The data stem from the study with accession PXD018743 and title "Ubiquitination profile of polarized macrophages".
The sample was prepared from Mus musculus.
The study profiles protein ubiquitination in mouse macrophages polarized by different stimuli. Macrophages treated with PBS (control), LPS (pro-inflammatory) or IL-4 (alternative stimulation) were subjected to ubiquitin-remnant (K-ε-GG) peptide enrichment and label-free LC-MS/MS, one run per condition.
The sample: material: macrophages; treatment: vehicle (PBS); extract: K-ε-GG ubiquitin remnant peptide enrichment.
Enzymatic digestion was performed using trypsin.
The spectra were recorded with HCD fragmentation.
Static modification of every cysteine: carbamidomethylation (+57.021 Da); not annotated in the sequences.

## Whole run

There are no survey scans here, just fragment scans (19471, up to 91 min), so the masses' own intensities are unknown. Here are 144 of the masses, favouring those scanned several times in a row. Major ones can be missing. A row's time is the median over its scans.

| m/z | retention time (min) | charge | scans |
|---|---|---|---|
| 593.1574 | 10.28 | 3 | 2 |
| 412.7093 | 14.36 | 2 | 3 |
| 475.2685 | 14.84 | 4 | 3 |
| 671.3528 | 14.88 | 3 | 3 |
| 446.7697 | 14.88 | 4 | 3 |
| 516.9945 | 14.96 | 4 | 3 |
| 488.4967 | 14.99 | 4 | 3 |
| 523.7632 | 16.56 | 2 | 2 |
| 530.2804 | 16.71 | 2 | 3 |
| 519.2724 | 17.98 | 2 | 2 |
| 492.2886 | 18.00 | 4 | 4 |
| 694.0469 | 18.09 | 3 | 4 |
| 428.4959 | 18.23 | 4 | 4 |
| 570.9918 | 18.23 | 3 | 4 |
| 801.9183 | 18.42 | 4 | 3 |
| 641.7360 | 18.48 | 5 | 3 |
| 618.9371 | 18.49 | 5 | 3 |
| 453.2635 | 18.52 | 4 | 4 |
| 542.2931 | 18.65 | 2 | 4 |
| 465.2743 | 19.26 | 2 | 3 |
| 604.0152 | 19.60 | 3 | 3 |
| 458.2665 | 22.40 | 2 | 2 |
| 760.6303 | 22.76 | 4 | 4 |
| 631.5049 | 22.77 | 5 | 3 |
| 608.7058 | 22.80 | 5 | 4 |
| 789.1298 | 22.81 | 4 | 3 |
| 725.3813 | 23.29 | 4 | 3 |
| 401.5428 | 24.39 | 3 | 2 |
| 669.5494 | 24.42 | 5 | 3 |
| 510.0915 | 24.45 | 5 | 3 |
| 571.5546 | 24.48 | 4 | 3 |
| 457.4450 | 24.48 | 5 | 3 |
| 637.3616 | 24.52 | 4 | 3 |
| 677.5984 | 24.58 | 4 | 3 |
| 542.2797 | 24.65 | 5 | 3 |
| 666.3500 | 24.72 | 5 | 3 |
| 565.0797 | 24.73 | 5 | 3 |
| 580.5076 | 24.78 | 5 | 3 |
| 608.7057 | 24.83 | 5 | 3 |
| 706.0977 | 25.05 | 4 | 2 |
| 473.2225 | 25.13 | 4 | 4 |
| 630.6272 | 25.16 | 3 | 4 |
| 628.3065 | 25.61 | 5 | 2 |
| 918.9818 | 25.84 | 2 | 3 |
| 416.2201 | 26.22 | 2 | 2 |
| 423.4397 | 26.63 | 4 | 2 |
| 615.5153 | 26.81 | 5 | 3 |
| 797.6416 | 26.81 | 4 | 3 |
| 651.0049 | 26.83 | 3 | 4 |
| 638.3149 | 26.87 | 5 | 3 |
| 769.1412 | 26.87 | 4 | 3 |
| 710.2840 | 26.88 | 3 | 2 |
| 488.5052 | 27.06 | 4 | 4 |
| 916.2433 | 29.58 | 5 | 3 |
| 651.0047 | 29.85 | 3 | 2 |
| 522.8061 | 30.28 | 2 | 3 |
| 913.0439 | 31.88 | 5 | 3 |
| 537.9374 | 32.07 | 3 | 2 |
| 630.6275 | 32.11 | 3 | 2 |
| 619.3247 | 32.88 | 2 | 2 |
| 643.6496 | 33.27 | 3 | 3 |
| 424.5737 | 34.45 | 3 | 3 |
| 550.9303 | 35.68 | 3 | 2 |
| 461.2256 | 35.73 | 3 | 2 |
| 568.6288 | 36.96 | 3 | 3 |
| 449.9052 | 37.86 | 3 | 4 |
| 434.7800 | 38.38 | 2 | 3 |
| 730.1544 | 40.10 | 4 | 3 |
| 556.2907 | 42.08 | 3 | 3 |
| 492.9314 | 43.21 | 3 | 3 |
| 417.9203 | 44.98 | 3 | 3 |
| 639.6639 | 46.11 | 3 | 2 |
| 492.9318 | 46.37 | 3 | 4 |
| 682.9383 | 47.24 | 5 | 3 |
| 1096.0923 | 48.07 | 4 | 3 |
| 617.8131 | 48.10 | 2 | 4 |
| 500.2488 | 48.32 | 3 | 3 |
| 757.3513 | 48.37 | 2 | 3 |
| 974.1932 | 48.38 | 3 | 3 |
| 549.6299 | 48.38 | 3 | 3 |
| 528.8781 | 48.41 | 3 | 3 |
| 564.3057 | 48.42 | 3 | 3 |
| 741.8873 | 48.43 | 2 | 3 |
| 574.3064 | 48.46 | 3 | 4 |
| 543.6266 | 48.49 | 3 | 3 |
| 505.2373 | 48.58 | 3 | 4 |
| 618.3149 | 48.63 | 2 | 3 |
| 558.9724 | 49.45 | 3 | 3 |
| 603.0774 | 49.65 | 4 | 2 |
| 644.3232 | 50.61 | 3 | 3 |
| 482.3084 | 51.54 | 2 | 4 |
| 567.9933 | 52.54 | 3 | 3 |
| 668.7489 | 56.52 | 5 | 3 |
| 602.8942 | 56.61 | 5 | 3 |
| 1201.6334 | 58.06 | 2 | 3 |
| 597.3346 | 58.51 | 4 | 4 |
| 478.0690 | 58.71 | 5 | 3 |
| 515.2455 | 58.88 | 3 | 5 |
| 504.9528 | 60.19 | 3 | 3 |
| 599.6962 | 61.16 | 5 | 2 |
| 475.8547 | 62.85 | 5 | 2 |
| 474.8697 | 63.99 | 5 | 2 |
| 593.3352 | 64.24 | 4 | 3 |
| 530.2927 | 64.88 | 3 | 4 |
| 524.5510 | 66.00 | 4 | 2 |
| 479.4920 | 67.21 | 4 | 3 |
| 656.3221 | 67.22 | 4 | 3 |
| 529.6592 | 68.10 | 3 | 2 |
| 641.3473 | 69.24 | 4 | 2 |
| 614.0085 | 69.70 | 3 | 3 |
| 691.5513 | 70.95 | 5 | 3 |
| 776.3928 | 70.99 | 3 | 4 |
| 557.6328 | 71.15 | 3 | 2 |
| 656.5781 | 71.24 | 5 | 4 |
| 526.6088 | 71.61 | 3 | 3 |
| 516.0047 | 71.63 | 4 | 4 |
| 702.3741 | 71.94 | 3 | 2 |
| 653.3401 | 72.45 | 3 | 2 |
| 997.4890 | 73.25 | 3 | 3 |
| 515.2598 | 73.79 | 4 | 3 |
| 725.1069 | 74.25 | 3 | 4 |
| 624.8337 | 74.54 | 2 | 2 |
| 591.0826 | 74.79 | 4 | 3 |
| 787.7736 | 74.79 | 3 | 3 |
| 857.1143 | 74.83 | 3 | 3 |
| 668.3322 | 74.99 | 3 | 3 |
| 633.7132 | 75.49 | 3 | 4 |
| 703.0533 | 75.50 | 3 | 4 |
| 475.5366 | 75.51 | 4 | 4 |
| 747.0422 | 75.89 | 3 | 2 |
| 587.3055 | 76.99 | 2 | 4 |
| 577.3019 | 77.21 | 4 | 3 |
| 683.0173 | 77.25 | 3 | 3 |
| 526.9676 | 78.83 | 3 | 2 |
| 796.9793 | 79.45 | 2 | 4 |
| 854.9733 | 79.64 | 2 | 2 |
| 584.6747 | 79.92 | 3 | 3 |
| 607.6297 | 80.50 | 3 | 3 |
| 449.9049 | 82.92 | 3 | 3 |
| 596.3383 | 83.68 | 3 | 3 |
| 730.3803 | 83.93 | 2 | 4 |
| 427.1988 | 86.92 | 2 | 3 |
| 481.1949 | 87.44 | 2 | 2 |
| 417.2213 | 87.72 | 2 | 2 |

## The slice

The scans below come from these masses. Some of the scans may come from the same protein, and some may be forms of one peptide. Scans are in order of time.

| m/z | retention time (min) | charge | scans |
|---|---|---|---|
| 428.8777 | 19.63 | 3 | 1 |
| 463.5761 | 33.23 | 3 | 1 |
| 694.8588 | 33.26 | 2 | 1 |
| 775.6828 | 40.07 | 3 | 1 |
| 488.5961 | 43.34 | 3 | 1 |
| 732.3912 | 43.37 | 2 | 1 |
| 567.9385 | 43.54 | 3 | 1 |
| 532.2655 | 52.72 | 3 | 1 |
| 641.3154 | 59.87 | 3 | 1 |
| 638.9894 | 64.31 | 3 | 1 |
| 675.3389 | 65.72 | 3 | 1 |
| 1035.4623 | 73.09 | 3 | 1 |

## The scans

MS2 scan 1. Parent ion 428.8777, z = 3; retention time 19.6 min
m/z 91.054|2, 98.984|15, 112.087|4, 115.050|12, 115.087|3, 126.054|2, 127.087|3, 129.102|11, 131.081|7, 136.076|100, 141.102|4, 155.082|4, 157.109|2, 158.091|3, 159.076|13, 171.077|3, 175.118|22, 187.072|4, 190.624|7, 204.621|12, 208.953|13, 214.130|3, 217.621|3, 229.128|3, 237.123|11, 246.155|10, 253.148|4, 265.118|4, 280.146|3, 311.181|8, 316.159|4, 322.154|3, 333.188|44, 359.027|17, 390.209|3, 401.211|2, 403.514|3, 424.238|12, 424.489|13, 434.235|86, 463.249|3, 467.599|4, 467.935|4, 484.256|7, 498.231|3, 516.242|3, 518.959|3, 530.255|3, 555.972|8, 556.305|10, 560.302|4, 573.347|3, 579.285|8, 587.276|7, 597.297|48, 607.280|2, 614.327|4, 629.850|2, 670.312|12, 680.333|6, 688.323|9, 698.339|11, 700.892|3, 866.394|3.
What it could be:
* ASK[GG]DATYTSAR [high]
Fragment assignments: {"175.118": "y1", "246.155": "y2", "333.188": "y3", "434.235": "y4", "217.621": "y4^2", "597.297": "y5", "698.339": "y6", "159.076": "b2", "401.211": "b3", "516.242": "b4", "587.276": "b5", "688.323": "b6", "157.109": "y1-18", "158.091": "y1-17", "229.128": "y2-17", "316.159": "y3-17", "579.285": "y5-18", "680.333": "y6-18", "866.394": "y8-18", "498.231": "b4-18", "670.312": "b6-18", "131.081": "a2", "187.072": "DA internal", "237.123": "TY-28 internal", "265.118": "TY internal", "530.255": "K[GG]DAT internal", "112.087": "imm. R-17", "136.076": "imm. Y"}

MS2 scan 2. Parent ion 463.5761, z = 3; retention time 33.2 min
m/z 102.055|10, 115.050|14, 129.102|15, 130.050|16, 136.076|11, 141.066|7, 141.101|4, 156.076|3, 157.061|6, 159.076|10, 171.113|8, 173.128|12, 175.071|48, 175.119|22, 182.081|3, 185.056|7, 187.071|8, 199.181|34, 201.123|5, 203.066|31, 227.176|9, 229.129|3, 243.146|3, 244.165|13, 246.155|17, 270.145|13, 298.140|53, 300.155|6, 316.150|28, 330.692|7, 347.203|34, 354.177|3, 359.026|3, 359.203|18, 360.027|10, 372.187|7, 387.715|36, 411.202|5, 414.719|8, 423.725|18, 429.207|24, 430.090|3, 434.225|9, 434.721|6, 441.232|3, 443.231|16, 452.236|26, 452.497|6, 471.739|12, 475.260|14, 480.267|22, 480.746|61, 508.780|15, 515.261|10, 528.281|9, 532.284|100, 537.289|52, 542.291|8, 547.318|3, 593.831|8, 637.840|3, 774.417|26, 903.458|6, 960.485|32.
What it could be:
* DSLLGEK[GG]GQTAR [high]
Fragment assignments: {"175.119": "y1", "246.155": "y2", "347.203": "y3", "475.260": "y4", "532.284": "y5", "774.417": "y6", "387.715": "y6^2", "903.458": "y7", "452.236": "y7^2", "960.485": "y8", "480.746": "y8^2", "537.289": "y9^2", "593.831": "y10^2", "203.066": "b2", "316.150": "b3", "229.129": "y2-17", "515.261": "y5-17", "443.231": "y7-18^2", "471.739": "y8-18^2", "528.281": "y9-18^2", "185.056": "b2-18", "298.140": "b3-18", "175.071": "a2", "159.076": "GE-28 internal", "171.113": "LG internal", "173.128": "SL-28 internal", "187.071": "GE internal", "199.181": "LL-28 internal", "201.123": "SL internal", "227.176": "LL internal", "300.155": "LGE internal", "354.177": "EK[GG]-18 internal", "372.187": "EK[GG] internal", "429.207": "GEK[GG] internal", "542.291": "LGEK[GG] internal", "102.055": "imm. E"}

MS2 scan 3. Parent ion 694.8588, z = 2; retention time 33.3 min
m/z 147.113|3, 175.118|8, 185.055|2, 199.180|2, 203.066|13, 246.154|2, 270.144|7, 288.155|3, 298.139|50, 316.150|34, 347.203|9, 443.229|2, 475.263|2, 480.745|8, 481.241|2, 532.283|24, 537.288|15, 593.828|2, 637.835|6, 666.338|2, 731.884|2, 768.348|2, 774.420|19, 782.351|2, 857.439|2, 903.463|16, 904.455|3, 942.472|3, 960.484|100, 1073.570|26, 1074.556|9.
Same neutral mass as scan 2, in a different charge state and at about the same time. Shared peaks include scan 2's y4, y5, y6, y7, y8, y8^2, y9^2 and y10^2.
What it could be:
* DSLLGEK[GG]GQTAR [high]
Fragment assignments: {"175.118": "y1", "246.154": "y2", "347.203": "y3", "475.263": "y4", "532.283": "y5", "774.420": "y6", "903.463": "y7", "960.484": "y8", "480.745": "y8^2", "1073.570": "y9", "537.288": "y9^2", "593.828": "y10^2", "203.066": "b2", "316.150": "b3", "857.439": "b7", "443.229": "y7-18^2", "942.472": "y8-18", "185.055": "b2-18", "298.139": "b3-18", "288.155": "a3"}

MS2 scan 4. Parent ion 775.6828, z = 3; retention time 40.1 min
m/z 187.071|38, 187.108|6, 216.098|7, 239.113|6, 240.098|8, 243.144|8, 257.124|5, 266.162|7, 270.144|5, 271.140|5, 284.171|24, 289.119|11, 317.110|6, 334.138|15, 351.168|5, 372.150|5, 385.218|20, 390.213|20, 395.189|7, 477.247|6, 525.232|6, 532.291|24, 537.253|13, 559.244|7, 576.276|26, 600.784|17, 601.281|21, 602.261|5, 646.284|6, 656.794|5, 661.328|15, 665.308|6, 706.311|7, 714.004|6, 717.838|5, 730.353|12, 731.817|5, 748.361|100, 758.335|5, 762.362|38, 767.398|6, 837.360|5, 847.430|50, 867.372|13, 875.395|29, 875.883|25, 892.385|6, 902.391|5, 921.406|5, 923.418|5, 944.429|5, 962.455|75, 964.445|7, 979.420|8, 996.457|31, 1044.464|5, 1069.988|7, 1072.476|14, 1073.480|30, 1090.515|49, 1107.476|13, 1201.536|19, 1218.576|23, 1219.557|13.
What it could be:
* DAFK[GG]SNDSQQQDVSEFTHK [high]
Fragment assignments: {"284.171": "y2", "385.218": "y3", "532.291": "y4", "661.328": "y5", "748.361": "y6", "847.430": "y7", "962.455": "y8", "1090.515": "y9", "1218.576": "y10", "875.395": "y15^2", "996.457": "y16^2", "1069.988": "y17^2", "187.071": "b2", "334.138": "b3", "576.276": "b4", "892.385": "b7", "979.420": "b8", "1107.476": "b9", "266.162": "y2-18", "730.353": "y6-18", "1073.480": "y9-17", "537.253": "y9-17^2", "1201.536": "y10-17", "600.784": "y10-18^2", "601.281": "y10-17^2", "665.308": "y11-17^2", "559.244": "b4-17", "646.284": "b5-17", "187.108": "VS internal", "216.098": "SQ internal", "239.113": "TH internal", "257.124": "QQ internal", "317.110": "SND internal", "372.150": "QQD internal", "390.213": "FK[GG] internal", "477.247": "FK[GG]S internal"}

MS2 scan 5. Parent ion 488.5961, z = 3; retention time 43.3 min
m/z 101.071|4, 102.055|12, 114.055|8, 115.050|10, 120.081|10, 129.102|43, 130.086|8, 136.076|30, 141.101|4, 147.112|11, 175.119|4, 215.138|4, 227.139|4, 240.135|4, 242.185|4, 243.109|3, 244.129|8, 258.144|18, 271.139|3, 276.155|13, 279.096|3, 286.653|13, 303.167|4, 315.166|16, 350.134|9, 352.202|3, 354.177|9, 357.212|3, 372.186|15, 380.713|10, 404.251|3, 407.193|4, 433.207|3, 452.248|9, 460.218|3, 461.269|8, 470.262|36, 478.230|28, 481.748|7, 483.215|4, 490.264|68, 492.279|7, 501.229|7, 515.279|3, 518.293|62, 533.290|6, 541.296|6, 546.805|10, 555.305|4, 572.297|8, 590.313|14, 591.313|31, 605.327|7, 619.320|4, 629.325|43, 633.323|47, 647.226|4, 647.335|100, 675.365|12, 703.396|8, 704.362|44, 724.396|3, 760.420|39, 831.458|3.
What it could be:
* [Acetyl]-ALKDYAIEK[GG]EK [high]
Fragment assignments: {"147.112": "y1", "276.155": "y2", "518.293": "y3", "647.335": "y4", "760.420": "y5", "380.713": "y5^2", "831.458": "y6", "619.320": "y9^2", "114.055": "b1", "227.139": "b2", "470.262": "b4", "633.323": "b5", "704.362": "b6", "129.102": "y1-18", "130.086": "y1-17", "258.144": "y2-18", "629.325": "y4-18", "315.166": "y4-18^2", "452.248": "b4-18", "605.327": "a5", "242.185": "LK internal", "244.129": "KD internal", "279.096": "DY internal", "350.134": "DYA internal", "354.177": "EK[GG]-18 internal", "357.212": "LKD internal", "372.186": "EK[GG] internal", "407.193": "KDY internal", "478.230": "KDYA internal", "483.215": "EK[GG]E-18 internal", "501.229": "EK[GG]E internal", "102.055": "imm. E", "136.076": "imm. Y"}

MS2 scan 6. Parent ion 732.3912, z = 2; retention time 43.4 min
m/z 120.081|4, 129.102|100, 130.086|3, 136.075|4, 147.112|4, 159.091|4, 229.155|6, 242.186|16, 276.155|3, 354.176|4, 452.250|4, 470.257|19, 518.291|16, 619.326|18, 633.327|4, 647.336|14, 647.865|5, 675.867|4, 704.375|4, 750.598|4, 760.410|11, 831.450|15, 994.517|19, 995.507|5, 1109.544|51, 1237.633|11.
The same neutral mass as scan 5, in a different charge state and at about the same time. Shared peaks include scan 5's b6, y1, y2, y3, y4, y5, y6 and y9^2.
What it could be:
* [Acetyl]-ALKDYAIEK[GG]EK [high]
Fragment assignments: {"147.112": "y1", "276.155": "y2", "518.291": "y3", "647.336": "y4", "760.410": "y5", "831.450": "y6", "994.517": "y7", "1109.544": "y8", "1237.633": "y9", "619.326": "y9^2", "675.867": "y10^2", "470.257": "b4", "633.327": "b5", "704.375": "b6", "129.102": "y1-18", "130.086": "y1-17", "452.250": "b4-18", "242.186": "LK internal", "136.075": "imm. Y"}

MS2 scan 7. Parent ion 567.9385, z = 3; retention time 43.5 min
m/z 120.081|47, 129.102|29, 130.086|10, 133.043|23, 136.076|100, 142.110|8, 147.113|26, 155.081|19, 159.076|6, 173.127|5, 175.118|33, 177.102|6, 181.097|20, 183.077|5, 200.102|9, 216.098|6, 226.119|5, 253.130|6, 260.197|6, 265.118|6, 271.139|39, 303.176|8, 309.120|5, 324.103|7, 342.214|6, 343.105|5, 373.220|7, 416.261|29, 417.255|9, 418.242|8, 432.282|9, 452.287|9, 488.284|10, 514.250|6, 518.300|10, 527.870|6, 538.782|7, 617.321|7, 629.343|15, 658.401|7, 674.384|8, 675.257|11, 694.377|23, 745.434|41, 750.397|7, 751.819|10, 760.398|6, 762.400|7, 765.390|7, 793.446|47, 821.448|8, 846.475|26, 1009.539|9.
What it could be:
* QACGFEYTSK[GG]LQR [high]
Fragment assignments: {"175.118": "y1", "303.176": "y2", "416.261": "y3", "658.401": "y4", "745.434": "y5", "373.220": "y5^2", "846.475": "y6", "1009.539": "y7", "200.102": "b2", "183.077": "b2-17", "343.105": "b3-17", "675.257": "b6-18", "265.118": "YT internal", "120.081": "imm. F", "133.043": "imm. C(cam)", "136.076": "imm. Y"}

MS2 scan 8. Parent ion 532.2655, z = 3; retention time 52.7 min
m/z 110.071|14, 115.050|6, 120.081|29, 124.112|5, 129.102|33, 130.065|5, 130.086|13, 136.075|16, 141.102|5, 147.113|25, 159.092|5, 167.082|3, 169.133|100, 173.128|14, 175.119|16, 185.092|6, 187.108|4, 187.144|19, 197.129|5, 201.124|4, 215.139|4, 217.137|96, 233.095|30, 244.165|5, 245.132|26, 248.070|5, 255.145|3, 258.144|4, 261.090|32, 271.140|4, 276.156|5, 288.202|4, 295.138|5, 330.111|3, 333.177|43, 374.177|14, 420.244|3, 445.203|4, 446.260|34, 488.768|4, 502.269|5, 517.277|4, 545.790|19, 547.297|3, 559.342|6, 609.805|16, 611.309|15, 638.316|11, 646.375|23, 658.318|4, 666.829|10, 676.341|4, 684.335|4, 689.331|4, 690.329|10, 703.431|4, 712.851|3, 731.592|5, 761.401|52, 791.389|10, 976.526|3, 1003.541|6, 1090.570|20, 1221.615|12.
What it could be:
* LMEMSK[GG]DSLLGEK [high]
Fragment assignments: {"147.113": "y1", "276.156": "y2", "333.177": "y3", "446.260": "y4", "559.342": "y5", "646.375": "y6", "761.401": "y7", "1003.541": "y8", "502.269": "y8^2", "1090.570": "y9", "545.790": "y9^2", "1221.615": "y10", "611.309": "y10^2", "245.132": "b2", "374.177": "b3", "129.102": "y1-18", "130.086": "y1-17", "258.144": "y2-18", "666.829": "y11-18^2", "217.137": "a2", "173.128": "SL-28 internal", "201.124": "SL internal", "233.095": "ME-28 internal", "261.090": "ME internal", "445.203": "SK[GG]D internal"}

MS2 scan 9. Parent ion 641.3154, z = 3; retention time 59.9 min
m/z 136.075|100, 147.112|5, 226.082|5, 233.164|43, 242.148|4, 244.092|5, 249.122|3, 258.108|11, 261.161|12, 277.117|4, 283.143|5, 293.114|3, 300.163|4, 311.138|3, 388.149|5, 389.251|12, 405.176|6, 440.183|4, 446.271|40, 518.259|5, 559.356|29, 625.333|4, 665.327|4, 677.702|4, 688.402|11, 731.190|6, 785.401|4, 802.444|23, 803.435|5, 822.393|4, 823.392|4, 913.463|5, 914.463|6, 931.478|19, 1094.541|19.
What it could be:
* FLQEFYYENELGK[GG]K [high]
Fragment assignments: {"147.112": "y1", "389.251": "y2", "446.271": "y3", "559.356": "y4", "688.402": "y5", "802.444": "y6", "931.478": "y7", "1094.541": "y8", "261.161": "b2", "518.259": "b4", "665.327": "b5", "785.401": "y6-17", "913.463": "y7-18", "914.463": "y7-17", "822.393": "y12-18^2", "233.164": "a2", "226.082": "EN-18 internal", "242.148": "LQ internal", "244.092": "EN internal", "249.122": "EF-28 internal", "258.108": "QE internal", "277.117": "EF internal", "283.143": "FY-28 internal", "293.114": "YE internal", "300.163": "GK[GG] internal", "311.138": "FY internal", "405.176": "QEF internal", "440.183": "EFY internal", "136.075": "imm. Y"}

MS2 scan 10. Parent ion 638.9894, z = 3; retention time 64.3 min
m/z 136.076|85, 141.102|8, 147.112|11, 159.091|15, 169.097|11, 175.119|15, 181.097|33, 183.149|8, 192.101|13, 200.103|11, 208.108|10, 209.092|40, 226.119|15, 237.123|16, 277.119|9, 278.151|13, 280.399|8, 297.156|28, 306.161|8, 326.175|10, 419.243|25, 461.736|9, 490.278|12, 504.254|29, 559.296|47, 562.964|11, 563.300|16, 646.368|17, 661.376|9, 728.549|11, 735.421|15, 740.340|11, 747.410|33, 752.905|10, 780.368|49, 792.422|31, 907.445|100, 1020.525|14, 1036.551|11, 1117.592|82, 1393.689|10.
What it could be:
* QPPAQFEPLDMK[GG]LMR [high]
Fragment assignments: {"175.119": "y1", "306.161": "y2", "419.243": "y3", "661.376": "y4", "792.422": "y5", "907.445": "y6", "1020.525": "y7", "1117.592": "y8", "559.296": "y8^2", "1393.689": "y10", "226.119": "b2", "208.108": "b2-18", "209.092": "b2-17", "504.254": "b5-18", "780.368": "b7-18", "740.340": "b12-17^2", "141.102": "PA-28 internal", "169.097": "PA internal", "200.103": "AQ internal", "277.119": "FE internal", "297.156": "PAQ internal"}

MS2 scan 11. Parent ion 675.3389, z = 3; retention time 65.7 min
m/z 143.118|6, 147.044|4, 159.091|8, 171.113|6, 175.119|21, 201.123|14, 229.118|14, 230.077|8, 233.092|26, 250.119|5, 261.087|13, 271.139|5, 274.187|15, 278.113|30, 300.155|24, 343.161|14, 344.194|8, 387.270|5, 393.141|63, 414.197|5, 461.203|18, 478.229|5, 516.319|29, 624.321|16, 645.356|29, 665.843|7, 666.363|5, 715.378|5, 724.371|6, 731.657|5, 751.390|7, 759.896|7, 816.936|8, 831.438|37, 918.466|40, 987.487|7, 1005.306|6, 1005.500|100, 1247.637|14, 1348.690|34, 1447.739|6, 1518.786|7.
What it could be:
* YNDIAVTK[GG]SSWEELVR [high]
Fragment assignments: {"175.119": "y1", "274.187": "y2", "387.270": "y3", "516.319": "y4", "645.356": "y5", "831.438": "y6", "918.466": "y7", "1005.500": "y8", "1247.637": "y9", "624.321": "y9^2", "1348.690": "y10", "1447.739": "y11", "724.371": "y11^2", "1518.786": "y12", "759.896": "y12^2", "278.113": "b2", "393.141": "b3", "987.487": "y8-18", "665.843": "y10-18^2", "715.378": "y11-18^2", "751.390": "y12-17^2", "261.087": "b2-17", "250.119": "a2", "143.118": "AV-28 internal", "171.113": "AV internal", "201.123": "VT internal", "229.118": "DI internal", "230.077": "ND internal", "300.155": "DIA internal", "343.161": "NDI internal", "344.194": "TK[GG] internal", "414.197": "NDIA internal", "159.091": "imm. W"}

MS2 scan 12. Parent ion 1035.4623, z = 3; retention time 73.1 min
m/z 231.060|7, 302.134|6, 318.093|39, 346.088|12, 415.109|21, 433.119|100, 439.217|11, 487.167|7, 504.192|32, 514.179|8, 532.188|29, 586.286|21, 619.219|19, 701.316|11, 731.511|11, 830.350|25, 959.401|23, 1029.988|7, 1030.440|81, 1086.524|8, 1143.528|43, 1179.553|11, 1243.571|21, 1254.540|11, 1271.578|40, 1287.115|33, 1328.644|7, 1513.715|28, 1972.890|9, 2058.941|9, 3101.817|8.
What it could be:
* SDDDVSGAGELSSEELK[GG]QIAEEDFYEK [high]
Fragment assignments: {"439.217": "y3", "586.286": "y4", "701.316": "y5", "830.350": "y6", "959.401": "y7", "1030.440": "y8", "1143.528": "y9", "1271.578": "y10", "1513.715": "y11", "2058.941": "y16", "1029.988": "y16^2", "1086.524": "y17^2", "1179.553": "y19^2", "1243.571": "y21^2", "1287.115": "y22^2", "318.093": "b3", "433.119": "b4", "532.188": "b5", "619.219": "b6", "1254.540": "y10-17", "415.109": "b4-18", "514.179": "b5-18", "504.192": "a5", "231.060": "DD internal", "302.134": "DVS internal", "346.088": "DDD internal"}

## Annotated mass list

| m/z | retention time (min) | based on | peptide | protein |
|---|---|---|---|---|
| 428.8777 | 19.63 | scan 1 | ASK[GG]DATYTSAR | Mcm7 |
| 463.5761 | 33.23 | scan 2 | DSLLGEK[GG]GQTAR | Mcm7 |
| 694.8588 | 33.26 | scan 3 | DSLLGEK[GG]GQTAR | Mcm7 |
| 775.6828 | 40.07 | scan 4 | DAFK[GG]SNDSQQQDVSEFTHK | Usp25 |
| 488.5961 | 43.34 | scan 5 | [Acetyl]-ALKDYAIEK[GG]EK | Mcm7 |
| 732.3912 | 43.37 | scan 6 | [Acetyl]-ALKDYAIEK[GG]EK | Mcm7 |
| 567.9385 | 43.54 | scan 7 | QACGFEYTSK[GG]LQR | Cul1 |
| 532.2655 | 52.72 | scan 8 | LMEMSK[GG]DSLLGEK | Mcm7 |
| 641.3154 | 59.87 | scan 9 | FLQEFYYENELGK[GG]K | Mcm7 |
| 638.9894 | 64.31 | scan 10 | QPPAQFEPLDMK[GG]LMR | Mcm7 |
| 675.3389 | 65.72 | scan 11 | YNDIAVTK[GG]SSWEELVR | Usp25 |
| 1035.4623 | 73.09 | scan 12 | SDDDVSGAGELSSEELK[GG]QIAEEDFYEK | Mcm7 |

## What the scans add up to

- Scans 1, 2, 3, 5, 6, 8, 9, 10 and 12: 7 peptides of DNA replication licensing factor MCM7 (Mcm7, Q61881). These scans cover residues 2-12, 16-29, 309-335, 546-560, 594-604 and 636-653 of its 719 residues.
- Scans 4 and 11: 2 peptides of Ubiquitin carboxyl-terminal hydrolase 25 (Usp25, P57080). These scans cover residues 251-269 and 624-639 of its 1055 residues.